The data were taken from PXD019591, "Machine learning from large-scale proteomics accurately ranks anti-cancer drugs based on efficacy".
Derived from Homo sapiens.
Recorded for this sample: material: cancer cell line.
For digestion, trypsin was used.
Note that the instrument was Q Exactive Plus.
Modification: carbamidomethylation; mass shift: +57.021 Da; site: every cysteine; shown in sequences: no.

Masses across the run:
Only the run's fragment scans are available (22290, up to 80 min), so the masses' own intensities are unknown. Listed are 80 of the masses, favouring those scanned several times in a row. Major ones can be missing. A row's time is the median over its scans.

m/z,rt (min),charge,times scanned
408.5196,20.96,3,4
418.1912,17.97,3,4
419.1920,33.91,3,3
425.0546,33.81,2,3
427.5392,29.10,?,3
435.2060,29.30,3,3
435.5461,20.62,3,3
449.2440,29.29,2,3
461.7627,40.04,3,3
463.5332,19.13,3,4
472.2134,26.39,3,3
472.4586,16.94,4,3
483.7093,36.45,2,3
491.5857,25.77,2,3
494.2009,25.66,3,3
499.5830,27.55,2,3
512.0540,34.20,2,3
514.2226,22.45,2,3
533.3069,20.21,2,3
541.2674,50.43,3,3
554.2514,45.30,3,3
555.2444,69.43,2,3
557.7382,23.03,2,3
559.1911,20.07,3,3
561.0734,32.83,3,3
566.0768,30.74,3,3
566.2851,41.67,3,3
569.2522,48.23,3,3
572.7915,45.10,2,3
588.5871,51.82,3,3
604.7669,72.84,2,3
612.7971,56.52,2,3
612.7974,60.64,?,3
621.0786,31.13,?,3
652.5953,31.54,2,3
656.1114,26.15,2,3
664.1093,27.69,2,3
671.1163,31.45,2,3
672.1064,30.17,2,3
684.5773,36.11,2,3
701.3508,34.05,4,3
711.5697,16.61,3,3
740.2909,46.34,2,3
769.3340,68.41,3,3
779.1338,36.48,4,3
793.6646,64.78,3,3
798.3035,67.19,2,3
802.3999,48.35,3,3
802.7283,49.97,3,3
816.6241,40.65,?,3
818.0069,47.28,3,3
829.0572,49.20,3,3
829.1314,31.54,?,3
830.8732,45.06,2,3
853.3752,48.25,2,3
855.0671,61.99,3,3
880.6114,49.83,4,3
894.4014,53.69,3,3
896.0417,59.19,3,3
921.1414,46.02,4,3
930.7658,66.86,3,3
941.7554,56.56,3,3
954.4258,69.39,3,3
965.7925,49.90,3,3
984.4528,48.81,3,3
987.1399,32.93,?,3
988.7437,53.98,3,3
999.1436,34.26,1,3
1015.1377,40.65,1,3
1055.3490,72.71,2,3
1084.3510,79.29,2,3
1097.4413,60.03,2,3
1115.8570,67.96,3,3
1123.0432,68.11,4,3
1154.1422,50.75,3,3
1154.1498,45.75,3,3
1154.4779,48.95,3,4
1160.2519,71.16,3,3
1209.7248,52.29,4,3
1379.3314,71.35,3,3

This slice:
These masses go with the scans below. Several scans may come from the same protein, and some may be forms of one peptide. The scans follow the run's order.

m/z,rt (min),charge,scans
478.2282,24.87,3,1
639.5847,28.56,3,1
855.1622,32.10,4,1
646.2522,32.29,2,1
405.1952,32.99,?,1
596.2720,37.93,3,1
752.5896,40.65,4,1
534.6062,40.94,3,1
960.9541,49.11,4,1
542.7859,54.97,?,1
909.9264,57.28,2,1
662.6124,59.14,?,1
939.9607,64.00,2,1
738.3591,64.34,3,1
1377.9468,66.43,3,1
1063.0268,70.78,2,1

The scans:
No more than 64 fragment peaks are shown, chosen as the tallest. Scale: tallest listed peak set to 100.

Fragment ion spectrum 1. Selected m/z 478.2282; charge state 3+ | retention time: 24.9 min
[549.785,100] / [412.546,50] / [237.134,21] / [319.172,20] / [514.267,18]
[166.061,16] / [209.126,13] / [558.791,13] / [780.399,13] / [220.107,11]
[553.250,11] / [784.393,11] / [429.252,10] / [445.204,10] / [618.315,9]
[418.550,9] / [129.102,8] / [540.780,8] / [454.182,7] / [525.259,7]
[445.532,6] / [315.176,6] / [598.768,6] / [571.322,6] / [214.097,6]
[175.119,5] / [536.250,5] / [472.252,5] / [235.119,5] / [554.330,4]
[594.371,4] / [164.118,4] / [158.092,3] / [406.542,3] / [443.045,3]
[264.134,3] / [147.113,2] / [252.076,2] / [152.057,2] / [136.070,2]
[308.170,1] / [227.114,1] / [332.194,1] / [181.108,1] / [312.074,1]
Interpretation: VHASRPAS[+79.9663]LDSGR 85%; VHAS[+79.9663]RPASLDSGR 10%
From: Girdin (CCDC88A, Q3V6T2)
Fragment ions, assuming the first:
[549.785,100] "y11-H3PO4++" / [412.546,50] "?" / [237.134,21] "b2" / [319.172,20] "y3" / [514.267,18] "y10-H3PO4++"
[166.061,16] "?" / [209.126,13] "?" / [558.791,13] "?" / [780.399,13] "?" / [220.107,11] "?"
[553.250,11] "?" / [784.393,11] "y8-H3PO4" / [429.252,10] "?" / [445.204,10] "y12+++" / [618.315,9] "y12-H3PO4++"
[418.550,9] "?" / [129.102,8] "?" / [540.780,8] "?" / [454.182,7] "?" / [525.259,7] "?"
[445.532,6] "?" / [315.176,6] "ASR internal" / [598.768,6] "y11++" / [571.322,6] "?" / [214.097,6] "?"
[175.119,5] "y1" / [536.250,5] "?" / [472.252,5] "?" / [235.119,5] "?" / [554.330,4] "?"
[594.371,4] "?" / [164.118,4] "?" / [158.092,3] "y1-NH3" / [406.542,3] "?" / [443.045,3] "?"
[264.134,3] "?" / [147.113,2] "?" / [252.076,2] "?" / [152.057,2] "?" / [136.070,2] "?"
[308.170,1] "b3" / [227.114,1] "?" / [332.194,1] "?" / [181.108,1] "?" / [312.074,1] "?"

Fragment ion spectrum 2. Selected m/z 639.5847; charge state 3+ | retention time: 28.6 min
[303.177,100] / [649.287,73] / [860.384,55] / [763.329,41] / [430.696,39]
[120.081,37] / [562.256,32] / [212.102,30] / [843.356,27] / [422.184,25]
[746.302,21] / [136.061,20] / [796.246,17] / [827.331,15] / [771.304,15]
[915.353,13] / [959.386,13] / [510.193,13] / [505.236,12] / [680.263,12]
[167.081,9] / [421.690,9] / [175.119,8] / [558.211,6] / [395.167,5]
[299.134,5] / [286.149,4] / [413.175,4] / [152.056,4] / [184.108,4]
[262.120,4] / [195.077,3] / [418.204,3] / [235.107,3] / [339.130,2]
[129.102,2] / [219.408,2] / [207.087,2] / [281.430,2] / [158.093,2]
Interpretation: STSHTS[+79.9663]DFNPNSGSDQR 55%; STSHT[+79.9663]SDFNPNSGSDQR 35%; STS[+79.9663]HTSDFNPNSGSDQR 5%
From: Ataxin-2 (ATXN2, Q99700)
Fragment ions, assuming the first:
[303.177,100] "y2" / [649.287,73] "y6" / [860.384,55] "y8" / [763.329,41] "y7" / [430.696,39] "y8++"
[120.081,37] "imm F" / [562.256,32] "y5" / [212.102,30] "NP internal" / [843.356,27] "y8-NH3" / [422.184,25] "y8-NH3++"
[746.302,21] "y7-NH3" / [136.061,20] "?" / [796.246,17] "b7" / [827.331,15] "?" / [771.304,15] "?"
[915.353,13] "y16++" / [959.386,13] "b9-H3PO4" / [510.193,13] "?" / [505.236,12] "y4" / [680.263,12] "?"
[167.081,9] "?" / [421.690,9] "y8-H2O++" / [175.119,8] "y1" / [558.211,6] "PNSGSD internal" / [395.167,5] "b4-H2O"
[299.134,5] "PNS internal" / [286.149,4] "y2-NH3" / [413.175,4] "b4" / [152.056,4] "?" / [184.108,4] "NP-CO internal"
[262.120,4] "FN internal" / [195.077,3] "?" / [418.204,3] "y3" / [235.107,3] "?" / [339.130,2] "?"
[129.102,2] "?" / [219.408,2] "?" / [207.087,2] "?" / [281.430,2] "?" / [158.093,2] "y1-NH3"

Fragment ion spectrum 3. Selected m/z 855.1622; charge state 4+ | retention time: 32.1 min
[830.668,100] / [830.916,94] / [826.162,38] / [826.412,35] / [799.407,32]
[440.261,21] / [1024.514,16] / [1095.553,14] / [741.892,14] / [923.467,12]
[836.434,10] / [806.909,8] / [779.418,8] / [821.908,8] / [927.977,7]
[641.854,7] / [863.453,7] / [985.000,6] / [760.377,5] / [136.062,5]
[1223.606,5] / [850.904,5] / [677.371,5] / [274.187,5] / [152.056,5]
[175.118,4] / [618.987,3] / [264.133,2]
Interpretation: GPPRPRPAPAVGEAEDKENQQATSGPNQPS[+79.9663]VR 99%
From: Y-box-binding protein 3 (YBX3, P16989)
Fragment ions:
[830.668,100] "prec-H3PO4++++" / [830.916,94] "prec-H3PO4++++ iso1" / [826.162,38] "?" / [826.412,35] "?" / [799.407,32] "b16++"
[440.261,21] "y4-H3PO4" / [1024.514,16] "y10-H3PO4" / [1095.553,14] "y11-H3PO4" / [741.892,14] "b15++" / [923.467,12] "y9-H3PO4"
[836.434,10] "y8-H3PO4" / [806.909,8] "?" / [779.418,8] "y7-H3PO4" / [821.908,8] "?" / [927.977,7] "b18++"
[641.854,7] "b13++" / [863.453,7] "b17++" / [985.000,6] "b19++" / [760.377,5] "?" / [136.062,5] "?"
[1223.606,5] "y12-H3PO4" / [850.904,5] "prec-NH3++++" / [677.371,5] "b14++" / [274.187,5] "y2" / [152.056,5] "?"
[175.118,4] "y1" / [618.987,3] "b18+++" / [264.133,2] "?"

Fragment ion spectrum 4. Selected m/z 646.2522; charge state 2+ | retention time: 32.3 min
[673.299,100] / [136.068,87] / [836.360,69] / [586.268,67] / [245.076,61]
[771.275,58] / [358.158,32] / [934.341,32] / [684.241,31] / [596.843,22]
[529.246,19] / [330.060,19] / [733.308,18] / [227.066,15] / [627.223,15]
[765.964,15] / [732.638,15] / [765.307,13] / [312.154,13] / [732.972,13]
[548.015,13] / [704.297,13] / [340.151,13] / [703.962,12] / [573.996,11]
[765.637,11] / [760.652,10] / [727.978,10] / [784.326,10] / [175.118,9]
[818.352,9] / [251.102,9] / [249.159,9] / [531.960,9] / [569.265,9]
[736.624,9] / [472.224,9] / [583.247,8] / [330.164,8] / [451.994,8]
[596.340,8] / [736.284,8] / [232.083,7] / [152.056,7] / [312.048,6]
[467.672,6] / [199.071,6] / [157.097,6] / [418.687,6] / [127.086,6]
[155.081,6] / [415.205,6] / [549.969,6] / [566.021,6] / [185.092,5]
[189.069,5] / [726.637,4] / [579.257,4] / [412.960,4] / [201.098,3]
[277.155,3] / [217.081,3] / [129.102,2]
Interpretation: EDIYSGGGGGGS[+79.9663]R 99%
From: Heterogeneous nuclear ribonucleoprotein A0 (HNRNPA0, Q13151)
Fragment ions:
[673.299,100] "y9-H3PO4" / [136.068,87] "?" / [836.360,69] "y10-H3PO4" / [586.268,67] "y8-H3PO4" / [245.076,61] "b2"
[771.275,58] "y9" / [358.158,32] "b3" / [934.341,32] "y10" / [684.241,31] "y8" / [596.843,22] "?"
[529.246,19] "y7-H3PO4" / [330.060,19] "?" / [733.308,18] "?" / [227.066,15] "b2-H2O" / [627.223,15] "y7"
[765.964,15] "?" / [732.638,15] "?" / [765.307,13] "?" / [312.154,13] "?" / [732.972,13] "?"
[548.015,13] "?" / [704.297,13] "?" / [340.151,13] "b3-H2O" / [703.962,12] "?" / [573.996,11] "?"
[765.637,11] "?" / [760.652,10] "?" / [727.978,10] "?" / [784.326,10] "?" / [175.118,9] "y1"
[818.352,9] "?" / [251.102,9] "YS internal" / [249.159,9] "IY-CO internal" / [531.960,9] "?" / [569.265,9] "?"
[736.624,9] "?" / [472.224,9] "y6-H3PO4" / [583.247,8] "?" / [330.164,8] "a3" / [451.994,8] "?"
[596.340,8] "?" / [736.284,8] "?" / [232.083,7] "?" / [152.056,7] "?" / [312.048,6] "?"
[467.672,6] "y10++" / [199.071,6] "?" / [157.097,6] "?" / [418.687,6] "y10-H3PO4++" / [127.086,6] "?"
[155.081,6] "?" / [415.205,6] "y5-H3PO4" / [549.969,6] "?" / [566.021,6] "?" / [185.092,5] "?"
[189.069,5] "?" / [726.637,4] "?" / [579.257,4] "?" / [412.960,4] "?" / [201.098,3] "?"
[277.155,3] "IY internal" / [217.081,3] "a2" / [129.102,2] "?"

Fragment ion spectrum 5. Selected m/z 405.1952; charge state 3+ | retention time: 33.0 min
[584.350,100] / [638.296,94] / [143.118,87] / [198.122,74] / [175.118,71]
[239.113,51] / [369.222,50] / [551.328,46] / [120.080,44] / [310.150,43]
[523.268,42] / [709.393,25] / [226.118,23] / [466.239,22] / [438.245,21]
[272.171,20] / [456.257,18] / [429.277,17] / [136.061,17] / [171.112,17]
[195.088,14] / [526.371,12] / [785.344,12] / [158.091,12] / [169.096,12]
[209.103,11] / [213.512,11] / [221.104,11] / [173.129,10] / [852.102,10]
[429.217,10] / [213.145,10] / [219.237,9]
Interpretation: THAPSALS[+79.9663]PPR 80%; THAPS[+79.9663]ALSPPR 20%
From: Trinucleotide repeat-containing gene 18 protein (TNRC18, O15417)
Fragment ions, assuming the first:
[584.350,100] "?" / [638.296,94] "?" / [143.118,87] "?" / [198.122,74] "?" / [175.118,71] "y1"
[239.113,51] "b2" / [369.222,50] "y3" / [551.328,46] "y5-H3PO4" / [120.080,44] "?" / [310.150,43] "b3"
[523.268,42] "?" / [709.393,25] "y7-H3PO4" / [226.118,23] "?" / [466.239,22] "?" / [438.245,21] "y4-H3PO4"
[272.171,20] "y2" / [456.257,18] "?" / [429.277,17] "?" / [136.061,17] "?" / [171.112,17] "?"
[195.088,14] "?" / [526.371,12] "?" / [785.344,12] "?" / [158.091,12] "y1-NH3" / [169.096,12] "?"
[209.103,11] "?" / [213.512,11] "?" / [221.104,11] "b2-H2O" / [173.129,10] "?" / [852.102,10] "?"
[429.217,10] "?" / [213.145,10] "?" / [219.237,9] "?"

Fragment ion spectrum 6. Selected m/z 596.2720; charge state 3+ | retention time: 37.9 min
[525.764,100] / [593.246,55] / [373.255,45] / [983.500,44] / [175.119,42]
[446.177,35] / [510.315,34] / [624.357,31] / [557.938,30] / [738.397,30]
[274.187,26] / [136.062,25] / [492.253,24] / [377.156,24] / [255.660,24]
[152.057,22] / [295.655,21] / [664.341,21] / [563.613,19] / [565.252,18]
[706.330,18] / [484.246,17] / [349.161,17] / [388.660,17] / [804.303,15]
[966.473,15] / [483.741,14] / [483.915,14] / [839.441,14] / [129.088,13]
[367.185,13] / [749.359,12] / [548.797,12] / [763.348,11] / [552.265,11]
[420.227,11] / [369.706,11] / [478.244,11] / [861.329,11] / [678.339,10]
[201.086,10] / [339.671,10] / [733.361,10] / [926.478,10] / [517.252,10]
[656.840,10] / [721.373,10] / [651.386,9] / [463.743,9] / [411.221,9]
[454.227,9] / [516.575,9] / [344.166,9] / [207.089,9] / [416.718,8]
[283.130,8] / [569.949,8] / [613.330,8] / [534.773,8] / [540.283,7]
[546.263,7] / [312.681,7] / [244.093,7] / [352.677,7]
Interpretation: [-17.0265]-QQHS[+79.9663]FIGSTNNHVVR 99%
From: Plakophilin-4 (PKP4, Q99569)
Fragment ions:
[525.764,100] "?" / [593.246,55] "b5-H3PO4" / [373.255,45] "y3" / [983.500,44] "y9" / [175.119,42] "y1"
[446.177,35] "b4-H3PO4" / [510.315,34] "y4" / [624.357,31] "y5" / [557.938,30] "?" / [738.397,30] "y6"
[274.187,26] "y2" / [136.062,25] "?" / [492.253,24] "y9++" / [377.156,24] "b3" / [255.660,24] "y4++"
[152.057,22] "?" / [295.655,21] "?" / [664.341,21] "?" / [563.613,19] "prec-H3PO4+++" / [565.252,18] "?"
[706.330,18] "b6-H3PO4" / [484.246,17] "y9-NH3++ iso1" / [349.161,17] "a3" / [388.660,17] "?" / [804.303,15] "b6"
[966.473,15] "y9-NH3" / [483.741,14] "y9-NH3++" / [483.915,14] "?" / [839.441,14] "y7" / [129.088,13] "?"
[367.185,13] "?" / [749.359,12] "?" / [548.797,12] "y10++" / [763.348,11] "b7-H3PO4" / [552.265,11] "?"
[420.227,11] "y7++" / [369.706,11] "y6++" / [478.244,11] "?" / [861.329,11] "b7" / [678.339,10] "?"
[201.086,10] "?" / [339.671,10] "?" / [733.361,10] "?" / [926.478,10] "y8" / [517.252,10] "?"
[656.840,10] "y12-H3PO4++" / [721.373,10] "y6-NH3" / [651.386,9] "?" / [463.743,9] "y8++" / [411.221,9] "y7-H2O++"
[454.227,9] "?" / [516.575,9] "y13+++" / [344.166,9] "?" / [207.089,9] "?" / [416.718,8] "?"
[283.130,8] "?" / [569.949,8] "?" / [613.330,8] "y11-H2O++" / [534.773,8] "?" / [540.283,7] "y10-NH3++"
[546.263,7] "?" / [312.681,7] "y5++" / [244.093,7] "?" / [352.677,7] "?"

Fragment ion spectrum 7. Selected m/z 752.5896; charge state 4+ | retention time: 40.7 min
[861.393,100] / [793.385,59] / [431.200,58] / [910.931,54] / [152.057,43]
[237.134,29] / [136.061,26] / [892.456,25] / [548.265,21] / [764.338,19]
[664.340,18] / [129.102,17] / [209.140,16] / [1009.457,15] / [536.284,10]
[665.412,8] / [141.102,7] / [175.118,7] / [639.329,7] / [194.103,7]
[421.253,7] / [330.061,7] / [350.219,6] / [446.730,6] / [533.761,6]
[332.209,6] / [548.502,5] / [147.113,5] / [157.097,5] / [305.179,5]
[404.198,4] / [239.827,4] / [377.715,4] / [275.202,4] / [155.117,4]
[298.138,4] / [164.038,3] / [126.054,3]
Interpretation: HVIADQEVMETNRVES[+79.9663]VEPSENEASK 65%; HVIADQEVMET[+79.9663]NRVESVEPSENEASK 35%
From: Pinin (PNN, Q9H307)
Fragment ions, assuming the first:
[861.393,100] "y8" / [793.385,59] "b7" / [431.200,58] "y8++" / [910.931,54] "b16-H3PO4++" / [152.057,43] "?"
[237.134,29] "b2" / [136.061,26] "?" / [892.456,25] "b8" / [548.265,21] "y5" / [764.338,19] "y7"
[664.340,18] "b6" / [129.102,17] "y1-H2O" / [209.140,16] "a2" / [1009.457,15] "b17++" / [536.284,10] "b5"
[665.412,8] "?" / [141.102,7] "?" / [175.118,7] "?" / [639.329,7] "?" / [194.103,7] "?"
[421.253,7] "b4" / [330.061,7] "?" / [350.219,6] "b3" / [446.730,6] "b8++" / [533.761,6] "?"
[332.209,6] "b3-H2O" / [548.502,5] "?" / [147.113,5] "y1" / [157.097,5] "?" / [305.179,5] "y3"
[404.198,4] "?" / [239.827,4] "?" / [377.715,4] "?" / [275.202,4] "?" / [155.117,4] "?"
[298.138,4] "?" / [164.038,3] "?" / [126.054,3] "?"

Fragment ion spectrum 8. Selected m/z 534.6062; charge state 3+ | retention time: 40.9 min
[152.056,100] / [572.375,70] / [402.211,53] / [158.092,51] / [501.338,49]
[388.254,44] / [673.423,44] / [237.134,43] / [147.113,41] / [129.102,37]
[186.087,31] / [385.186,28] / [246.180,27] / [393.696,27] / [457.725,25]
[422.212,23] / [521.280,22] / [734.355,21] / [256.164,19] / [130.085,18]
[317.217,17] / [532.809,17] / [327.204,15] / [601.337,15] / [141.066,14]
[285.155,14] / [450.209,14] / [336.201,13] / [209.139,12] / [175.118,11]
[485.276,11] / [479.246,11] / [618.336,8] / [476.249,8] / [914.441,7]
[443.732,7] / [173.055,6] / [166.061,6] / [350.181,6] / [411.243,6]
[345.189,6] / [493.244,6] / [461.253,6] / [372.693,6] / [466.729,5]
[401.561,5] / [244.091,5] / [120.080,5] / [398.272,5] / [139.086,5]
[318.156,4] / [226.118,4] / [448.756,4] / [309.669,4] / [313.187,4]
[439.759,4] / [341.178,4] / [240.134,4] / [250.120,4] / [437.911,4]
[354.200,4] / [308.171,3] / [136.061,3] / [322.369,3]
Interpretation: NAVHVSGS[+79.9663]PTALAAVK 70%; NAVHVS[+79.9663]GSPTALAAVK 30%
From: Transcriptional regulator QRICH1 (QRICH1, Q2TAL8)
Fragment ions, assuming the first:
[152.056,100] "?" / [572.375,70] "y6" / [402.211,53] "?" / [158.092,51] "a2" / [501.338,49] "y5"
[388.254,44] "y4" / [673.423,44] "y7" / [237.134,43] "VH internal" / [147.113,41] "y1" / [129.102,37] "y1-H2O"
[186.087,31] "b2" / [385.186,28] "?" / [246.180,27] "y2" / [393.696,27] "?" / [457.725,25] "?"
[422.212,23] "b4" / [521.280,22] "b5" / [734.355,21] "b8-H3PO4" / [256.164,19] "ALA internal" / [130.085,18] "y1-NH3"
[317.217,17] "y3" / [532.809,17] "?" / [327.204,15] "ALAA internal" / [601.337,15] "?" / [141.066,14] "?"
[285.155,14] "b3" / [450.209,14] "?" / [336.201,13] "VHV internal" / [209.139,12] "VH-CO internal" / [175.118,11] "?"
[485.276,11] "?" / [479.246,11] "?" / [618.336,8] "?" / [476.249,8] "?" / [914.441,7] "?"
[443.732,7] "?" / [173.055,6] "?" / [166.061,6] "?" / [350.181,6] "?" / [411.243,6] "?"
[345.189,6] "?" / [493.244,6] "?" / [461.253,6] "?" / [372.693,6] "?" / [466.729,5] "b10-H3PO4++"
[401.561,5] "?" / [244.091,5] "?" / [120.080,5] "?" / [398.272,5] "?" / [139.086,5] "?"
[318.156,4] "?" / [226.118,4] "?" / [448.756,4] "?" / [309.669,4] "?" / [313.187,4] "?"
[439.759,4] "?" / [341.178,4] "?" / [240.134,4] "?" / [250.120,4] "?" / [437.911,4] "?"
[354.200,4] "?" / [308.171,3] "AVH internal" / [136.061,3] "?" / [322.369,3] "?"

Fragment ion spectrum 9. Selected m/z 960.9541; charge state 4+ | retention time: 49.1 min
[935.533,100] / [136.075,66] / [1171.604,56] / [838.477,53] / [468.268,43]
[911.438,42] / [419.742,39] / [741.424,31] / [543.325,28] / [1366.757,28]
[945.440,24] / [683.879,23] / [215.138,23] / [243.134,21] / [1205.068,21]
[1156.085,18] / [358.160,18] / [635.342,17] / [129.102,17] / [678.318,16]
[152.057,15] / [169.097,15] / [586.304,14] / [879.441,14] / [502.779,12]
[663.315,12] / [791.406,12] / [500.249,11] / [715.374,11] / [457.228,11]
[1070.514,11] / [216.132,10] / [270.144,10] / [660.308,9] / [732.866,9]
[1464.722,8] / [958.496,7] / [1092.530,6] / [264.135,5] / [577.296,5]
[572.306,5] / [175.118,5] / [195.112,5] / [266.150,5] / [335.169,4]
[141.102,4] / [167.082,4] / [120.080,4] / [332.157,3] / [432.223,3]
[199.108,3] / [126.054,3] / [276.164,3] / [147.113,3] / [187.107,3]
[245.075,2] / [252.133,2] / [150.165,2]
Interpretation: LEDVSKPPAYAYPATPSSHPTS[+79.9663]PPPAS[+79.9663]PPPTPGITR 35%; LEDVSKPPAYAYPATPS[+79.9663]SHPTSPPPAS[+79.9663]PPPTPGITR 20%; LEDVSKPPAYAYPATPSS[+79.9663]HPTSPPPAS[+79.9663]PPPTPGITR 20%; LEDVSKPPAYAYPAT[+79.9663]PSSHPTSPPPAS[+79.9663]PPPTPGITR 10%; another sequence or form 15%
From: Trinucleotide repeat-containing gene 18 protein (TNRC18, O15417)
Fragment ions, assuming the first:
[935.533,100] "y9" / [136.075,66] "imm Y" / [1171.604,56] "b11" / [838.477,53] "y8" / [468.268,43] "y9++"
[911.438,42] "?" / [419.742,39] "y8++" / [741.424,31] "y7" / [543.325,28] "y5" / [1366.757,28] "y14-H3PO4"
[945.440,24] "?" / [683.879,23] "y14-H3PO4++" / [215.138,23] "a2" / [243.134,21] "b2" / [1205.068,21] "?"
[1156.085,18] "?" / [358.160,18] "b3" / [635.342,17] "?" / [129.102,17] "?" / [678.318,16] "?"
[152.057,15] "?" / [169.097,15] "PA internal" / [586.304,14] "b11++" / [879.441,14] "?" / [502.779,12] "y10-H3PO4++"
[663.315,12] "PPAYAY internal" / [791.406,12] "?" / [500.249,11] "PPAYA internal" / [715.374,11] "?" / [457.228,11] "b4"
[1070.514,11] "y21-H3PO4++" / [216.132,10] "SK internal" / [270.144,10] "PAT internal" / [660.308,9] "?" / [732.866,9] "y14++"
[1464.722,8] "y14" / [958.496,7] "?" / [1092.530,6] "?" / [264.135,5] "?" / [577.296,5] "b11-H2O++"
[572.306,5] "?" / [175.118,5] "y1" / [195.112,5] "PP internal" / [266.150,5] "PPA internal" / [335.169,4] "?"
[141.102,4] "PA-CO internal" / [167.082,4] "?" / [120.080,4] "?" / [332.157,3] "PAY internal" / [432.223,3] "?"
[199.108,3] "TP internal" / [126.054,3] "?" / [276.164,3] "y2" / [147.113,3] "?" / [187.107,3] "VS internal"
[245.075,2] "ED internal" / [252.133,2] "PAT-H2O internal" / [150.165,2] "?"

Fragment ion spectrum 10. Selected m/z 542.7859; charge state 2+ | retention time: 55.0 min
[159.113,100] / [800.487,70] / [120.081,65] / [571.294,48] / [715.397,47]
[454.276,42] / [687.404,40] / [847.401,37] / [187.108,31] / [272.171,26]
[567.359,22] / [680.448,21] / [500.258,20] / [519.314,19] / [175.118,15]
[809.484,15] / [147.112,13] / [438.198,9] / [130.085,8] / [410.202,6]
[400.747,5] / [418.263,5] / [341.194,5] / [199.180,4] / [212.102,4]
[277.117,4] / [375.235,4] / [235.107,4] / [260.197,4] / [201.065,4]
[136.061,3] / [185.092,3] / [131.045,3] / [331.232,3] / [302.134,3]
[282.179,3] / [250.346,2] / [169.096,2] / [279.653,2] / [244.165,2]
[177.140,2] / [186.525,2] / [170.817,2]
Interpretation: SVIS[+79.9663]VTSALK 99%
From: Serine/threonine-protein kinase Nek1 (NEK1, Q96PY6)
Fragment ions:
[159.113,100] "a2" / [800.487,70] "y8-H3PO4" / [120.081,65] "?" / [571.294,48] "?" / [715.397,47] "?"
[454.276,42] "?" / [687.404,40] "y7-H3PO4" / [847.401,37] "?" / [187.108,31] "b2" / [272.171,26] "?"
[567.359,22] "?" / [680.448,21] "?" / [500.258,20] "?" / [519.314,19] "y5" / [175.118,15] "?"
[809.484,15] "?" / [147.112,13] "y1" / [438.198,9] "?" / [130.085,8] "y1-NH3" / [410.202,6] "?"
[400.747,5] "y8-H3PO4++" / [418.263,5] "y4" / [341.194,5] "?" / [199.180,4] "?" / [212.102,4] "?"
[277.117,4] "?" / [375.235,4] "?" / [235.107,4] "?" / [260.197,4] "y2" / [201.065,4] "?"
[136.061,3] "?" / [185.092,3] "?" / [131.045,3] "?" / [331.232,3] "y3" / [302.134,3] "?"
[282.179,3] "b3-H2O" / [250.346,2] "?" / [169.096,2] "b2-H2O" / [279.653,2] "?" / [244.165,2] "?"
[177.140,2] "?" / [186.525,2] "?" / [170.817,2] "?"

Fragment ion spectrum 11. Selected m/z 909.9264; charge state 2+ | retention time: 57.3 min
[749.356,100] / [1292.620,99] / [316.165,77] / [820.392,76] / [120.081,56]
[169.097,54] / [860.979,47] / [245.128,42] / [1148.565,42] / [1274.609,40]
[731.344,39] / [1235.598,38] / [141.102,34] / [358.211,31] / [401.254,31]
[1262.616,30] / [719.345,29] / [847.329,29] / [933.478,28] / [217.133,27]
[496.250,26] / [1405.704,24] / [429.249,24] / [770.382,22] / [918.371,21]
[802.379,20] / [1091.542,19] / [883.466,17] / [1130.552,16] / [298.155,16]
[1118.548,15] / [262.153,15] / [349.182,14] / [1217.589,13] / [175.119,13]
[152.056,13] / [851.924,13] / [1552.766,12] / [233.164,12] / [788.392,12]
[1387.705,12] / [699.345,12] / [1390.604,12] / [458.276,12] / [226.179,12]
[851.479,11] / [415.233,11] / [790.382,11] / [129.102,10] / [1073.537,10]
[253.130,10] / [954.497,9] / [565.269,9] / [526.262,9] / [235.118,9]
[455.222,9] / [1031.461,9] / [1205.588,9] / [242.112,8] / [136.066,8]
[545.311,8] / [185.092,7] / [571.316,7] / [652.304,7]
Interpretation: APFLGSGGTIAPSS[+79.9663]FSSR 80%; APFLGSGGTIAPS[+79.9663]SFSSR 20%
From: Serine/threonine-protein kinase Nek1 (NEK1, Q96PY6)
Fragment ions, assuming the first:
[749.356,100] "y7-H3PO4" / [1292.620,99] "y14-H3PO4" / [316.165,77] "b3" / [820.392,76] "y8-H3PO4" / [120.081,56] "imm F"
[169.097,54] "b2" / [860.979,47] "?" / [245.128,42] "PF internal" / [1148.565,42] "y12-H3PO4" / [1274.609,40] "?"
[731.344,39] "?" / [1235.598,38] "y13-H3PO4" / [141.102,34] "a2" / [358.211,31] "PFL internal" / [401.254,31] "a4"
[1262.616,30] "?" / [719.345,29] "?" / [847.329,29] "y7" / [933.478,28] "y9-H3PO4" / [217.133,27] "PF-CO internal"
[496.250,26] "y4" / [1405.704,24] "y15-H3PO4" / [429.249,24] "b4" / [770.382,22] "b9-H2O" / [918.371,21] "y8"
[802.379,20] "?" / [1091.542,19] "y11-H3PO4" / [883.466,17] "b10-H2O" / [1130.552,16] "?" / [298.155,16] "b3-H2O"
[1118.548,15] "?" / [262.153,15] "y2" / [349.182,14] "y3" / [1217.589,13] "?" / [175.119,13] "y1"
[152.056,13] "?" / [851.924,13] "?" / [1552.766,12] "y16-H3PO4" / [233.164,12] "?" / [788.392,12] "b9"
[1387.705,12] "?" / [699.345,12] "?" / [1390.604,12] "y14" / [458.276,12] "?" / [226.179,12] "?"
[851.479,11] "?" / [415.233,11] "PFLG internal" / [790.382,11] "?" / [129.102,10] "?" / [1073.537,10] "?"
[253.130,10] "?" / [954.497,9] "b11-H2O" / [565.269,9] "y5-H3PO4" / [526.262,9] "?" / [235.118,9] "?"
[455.222,9] "?" / [1031.461,9] "y9" / [1205.588,9] "?" / [242.112,8] "?" / [136.066,8] "?"
[545.311,8] "?" / [185.092,7] "PS internal" / [571.316,7] "?" / [652.304,7] "y6-H3PO4"

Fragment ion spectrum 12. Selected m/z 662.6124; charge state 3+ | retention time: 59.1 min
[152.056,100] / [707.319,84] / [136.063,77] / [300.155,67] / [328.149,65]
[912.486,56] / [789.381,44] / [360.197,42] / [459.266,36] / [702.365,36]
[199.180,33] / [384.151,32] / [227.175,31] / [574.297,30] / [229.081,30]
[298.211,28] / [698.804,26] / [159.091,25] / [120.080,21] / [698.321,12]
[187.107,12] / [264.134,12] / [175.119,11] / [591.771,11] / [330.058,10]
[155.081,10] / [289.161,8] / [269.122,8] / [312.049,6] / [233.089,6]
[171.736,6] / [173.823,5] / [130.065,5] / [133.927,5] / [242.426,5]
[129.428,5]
Interpretation: [+42.0106]-ADVFPGNDS[+79.9663]TASQDVANR 65%; [+42.0106]-ADVFPGNDST[+79.9663]ASQDVANR 30%
From: Protein kinase C alpha type (PRKCA, P17252)
Fragment ions, assuming the first:
[152.056,100] "?" / [707.319,84] "y14-H3PO4++" / [136.063,77] "?" / [300.155,67] "a3" / [328.149,65] "b3"
[912.486,56] "?" / [789.381,44] "y7" / [360.197,42] "y3" / [459.266,36] "y4" / [702.365,36] "?"
[199.180,33] "?" / [384.151,32] "PGND internal" / [227.175,31] "?" / [574.297,30] "y5" / [229.081,30] "b2"
[298.211,28] "?" / [698.804,26] "?" / [159.091,25] "?" / [120.080,21] "imm F" / [698.321,12] "?"
[187.107,12] "?" / [264.134,12] "?" / [175.119,11] "y1" / [591.771,11] "?" / [330.058,10] "?"
[155.081,10] "PG internal" / [289.161,8] "y2" / [269.122,8] "PGN internal" / [312.049,6] "?" / [233.089,6] "?"
[171.736,6] "?" / [173.823,5] "?" / [130.065,5] "?" / [133.927,5] "?" / [242.426,5] "?"
[129.428,5] "?"

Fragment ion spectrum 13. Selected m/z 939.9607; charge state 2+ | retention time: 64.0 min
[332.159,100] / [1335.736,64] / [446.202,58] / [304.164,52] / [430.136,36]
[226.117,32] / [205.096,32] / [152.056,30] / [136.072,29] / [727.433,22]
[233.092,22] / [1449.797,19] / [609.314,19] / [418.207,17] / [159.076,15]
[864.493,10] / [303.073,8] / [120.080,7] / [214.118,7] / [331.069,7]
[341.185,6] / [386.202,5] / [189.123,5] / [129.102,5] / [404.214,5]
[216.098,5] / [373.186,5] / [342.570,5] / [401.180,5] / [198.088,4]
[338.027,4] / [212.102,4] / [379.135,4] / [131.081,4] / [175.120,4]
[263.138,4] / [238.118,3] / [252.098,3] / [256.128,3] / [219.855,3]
Interpretation: S[+79.9663]YVNPQFVHPILQSAV 90%
From: Protein kinase C alpha type (PRKCA, P17252)
Fragment ions:
[332.159,100] "b3-H3PO4" / [1335.736,64] "y12" / [446.202,58] "b4-H3PO4" / [304.164,52] "?" / [430.136,36] "b3"
[226.117,32] "PQ internal" / [205.096,32] "?" / [152.056,30] "?" / [136.072,29] "?" / [727.433,22] "y7"
[233.092,22] "b2-H3PO4" / [1449.797,19] "?" / [609.314,19] "PQFVH internal" / [418.207,17] "?" / [159.076,15] "SA internal"
[864.493,10] "y8" / [303.073,8] "a2" / [120.080,7] "imm F" / [214.118,7] "VN internal" / [331.069,7] "b2"
[341.185,6] "?" / [386.202,5] "y4-H2O" / [189.123,5] "y2" / [129.102,5] "?" / [404.214,5] "y4"
[216.098,5] "QS internal" / [373.186,5] "PQF internal" / [342.570,5] "?" / [401.180,5] "?" / [198.088,4] "QS-H2O internal"
[338.027,4] "?" / [212.102,4] "NP internal" / [379.135,4] "?" / [131.081,4] "SA-CO internal" / [175.120,4] "?"
[263.138,4] "YV internal" / [238.118,3] "?" / [252.098,3] "?" / [256.128,3] "?" / [219.855,3] "?"

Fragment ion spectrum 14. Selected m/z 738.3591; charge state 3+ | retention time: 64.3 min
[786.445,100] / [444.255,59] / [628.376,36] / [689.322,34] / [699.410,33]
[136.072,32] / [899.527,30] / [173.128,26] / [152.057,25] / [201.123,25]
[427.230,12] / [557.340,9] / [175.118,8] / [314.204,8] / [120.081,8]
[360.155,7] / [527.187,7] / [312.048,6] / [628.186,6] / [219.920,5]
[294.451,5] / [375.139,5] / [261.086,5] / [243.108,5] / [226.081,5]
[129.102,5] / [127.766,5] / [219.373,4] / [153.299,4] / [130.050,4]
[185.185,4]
Interpretation: YNS[+79.9663]TAGIGDLNQLSAAIPATR 60%; YNST[+79.9663]AGIGDLNQLSAAIPATR 30%
From: Copine-8 (CPNE8, Q86YQ8)
Fragment ions, assuming the first:
[786.445,100] "y8" / [444.255,59] "y4" / [628.376,36] "y6" / [689.322,34] "b7-H3PO4" / [699.410,33] "y7"
[136.072,32] "?" / [899.527,30] "y9" / [173.128,26] "LS-CO internal" / [152.057,25] "?" / [201.123,25] "LS internal"
[427.230,12] "y4-NH3" / [557.340,9] "y5" / [175.118,8] "y1" / [314.204,8] "?" / [120.081,8] "?"
[360.155,7] "?" / [527.187,7] "?" / [312.048,6] "?" / [628.186,6] "?" / [219.920,5] "?"
[294.451,5] "?" / [375.139,5] "?" / [261.086,5] "b2-NH3" / [243.108,5] "NQ internal" / [226.081,5] "?"
[129.102,5] "?" / [127.766,5] "?" / [219.373,4] "?" / [153.299,4] "?" / [130.050,4] "?"
[185.185,4] "?"

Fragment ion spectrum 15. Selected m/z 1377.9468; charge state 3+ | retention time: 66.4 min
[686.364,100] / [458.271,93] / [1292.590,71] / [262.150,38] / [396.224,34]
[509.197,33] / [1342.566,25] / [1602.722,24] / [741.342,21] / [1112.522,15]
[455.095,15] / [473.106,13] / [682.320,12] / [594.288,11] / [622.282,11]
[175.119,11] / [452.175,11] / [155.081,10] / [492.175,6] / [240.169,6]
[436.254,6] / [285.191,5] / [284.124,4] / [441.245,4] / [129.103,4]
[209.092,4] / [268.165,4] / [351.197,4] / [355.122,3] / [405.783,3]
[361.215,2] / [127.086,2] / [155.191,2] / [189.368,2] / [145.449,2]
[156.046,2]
Interpretation: [-17.0265]-QNEPGLQTEDVQKPPLQMDNSVFLDDDS[+79.9663]NQPMPVSR 90%
From: UPF0688 protein C1orf174 (C1orf174, Q8IYL3)
Fragment ions:
[686.364,100] "y6" / [458.271,93] "y4" / [1292.590,71] "y23-H3PO4++" / [262.150,38] "y2" / [396.224,34] "PGLQ internal"
[509.197,33] "b5" / [1342.566,25] "y12-H3PO4" / [1602.722,24] "y14-H3PO4" / [741.342,21] "?" / [1112.522,15] "y10-H3PO4"
[455.095,15] "?" / [473.106,13] "?" / [682.320,12] "PPLQMD internal" / [594.288,11] "a6" / [622.282,11] "b6"
[175.119,11] "y1" / [452.175,11] "b4" / [155.081,10] "PG internal" / [492.175,6] "b5-NH3" / [240.169,6] "?"
[436.254,6] "PPLQ internal" / [285.191,5] "?" / [284.124,4] "EPG internal" / [441.245,4] "y4-NH3" / [129.103,4] "?"
[209.092,4] "?" / [268.165,4] "PGL internal" / [351.197,4] "?" / [355.122,3] "b3" / [405.783,3] "?"
[361.215,2] "y3" / [127.086,2] "PG-CO internal" / [155.191,2] "?" / [189.368,2] "?" / [145.449,2] "?"
[156.046,2] "?"

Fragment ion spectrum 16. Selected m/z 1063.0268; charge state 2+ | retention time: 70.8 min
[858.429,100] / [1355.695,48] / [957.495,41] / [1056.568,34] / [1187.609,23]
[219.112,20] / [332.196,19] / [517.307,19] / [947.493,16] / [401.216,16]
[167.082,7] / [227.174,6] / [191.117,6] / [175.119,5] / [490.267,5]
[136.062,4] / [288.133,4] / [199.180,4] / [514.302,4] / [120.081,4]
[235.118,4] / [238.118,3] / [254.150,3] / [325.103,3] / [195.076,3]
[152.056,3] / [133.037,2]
Interpretation: AFLASLS[+79.9663]PAMVVPEDQLTR 98%
From: DNA replication factor Cdt1 (CDT1, Q9H211)
Fragment ions:
[858.429,100] "y7" / [1355.695,48] "y12" / [957.495,41] "y8" / [1056.568,34] "y9" / [1187.609,23] "y10"
[219.112,20] "b2" / [332.196,19] "b3" / [517.307,19] "y4" / [947.493,16] "?" / [401.216,16] "?"
[167.082,7] "?" / [227.174,6] "?" / [191.117,6] "a2" / [175.119,5] "y1" / [490.267,5] "b5"
[136.062,4] "?" / [288.133,4] "?" / [199.180,4] "?" / [514.302,4] "?" / [120.081,4] "imm F"
[235.118,4] "?" / [238.118,3] "?" / [254.150,3] "?" / [325.103,3] "?" / [195.076,3] "?"
[152.056,3] "?" / [133.037,2] "?"

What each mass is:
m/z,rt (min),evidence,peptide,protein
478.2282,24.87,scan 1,VHASRPAS[+79.9663]LDSGR (site uncertain),CCDC88A
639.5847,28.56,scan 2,STSHTS[+79.9663]DFNPNSGSDQR (site uncertain),ATXN2
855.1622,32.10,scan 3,GPPRPRPAPAVGEAEDKENQQATSGPNQPS[+79.9663]VR,YBX3
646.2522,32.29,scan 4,EDIYSGGGGGGS[+79.9663]R,HNRNPA0
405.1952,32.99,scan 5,THAPSALS[+79.9663]PPR (site uncertain),TNRC18
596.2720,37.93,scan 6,[-17.0265]-QQHS[+79.9663]FIGSTNNHVVR,PKP4
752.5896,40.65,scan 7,HVIADQEVMETNRVES[+79.9663]VEPSENEASK (site uncertain),PNN
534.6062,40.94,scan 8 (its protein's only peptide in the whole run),NAVHVSGS[+79.9663]PTALAAVK (site uncertain),QRICH1 (rests on one peptide)
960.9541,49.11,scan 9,LEDVSKPPAYAYPATPSSHPTS[+79.9663]PPPAS[+79.9663]PPPTPGITR (site uncertain),TNRC18
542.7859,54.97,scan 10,SVIS[+79.9663]VTSALK,NEK1
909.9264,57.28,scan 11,APFLGSGGTIAPSS[+79.9663]FSSR (site uncertain),NEK1
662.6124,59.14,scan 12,[+42.0106]-ADVFPGNDS[+79.9663]TASQDVANR (site uncertain),PRKCA
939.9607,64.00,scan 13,S[+79.9663]YVNPQFVHPILQSAV,PRKCA
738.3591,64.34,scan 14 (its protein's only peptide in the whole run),YNS[+79.9663]TAGIGDLNQLSAAIPATR (site uncertain),CPNE8 (rests on one peptide)
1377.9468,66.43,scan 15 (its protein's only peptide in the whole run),[-17.0265]-QNEPGLQTEDVQKPPLQMDNSVFLDDDS[+79.9663]NQPMPVSR,C1orf174 (rests on one peptide)
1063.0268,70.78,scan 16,AFLASLS[+79.9663]PAMVVPEDQLTR,CDT1

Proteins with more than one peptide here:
- Scans 5 and 9: 2 peptides of Trinucleotide repeat-containing gene 18 protein (TNRC18, O15417). These scans cover residues 1012-1047 and 1533-1543 of its 2968 residues.
- Scans 10 and 11: 2 peptides of Serine/threonine-protein kinase Nek1 (NEK1, Q96PY6). These scans cover residues 423-440 and 672-681 of its 1258 residues.
- Scans 12 and 13: 2 peptides of Protein kinase C alpha type (PRKCA, P17252). These scans cover residues 2-19 and 657-672 of its 672 residues.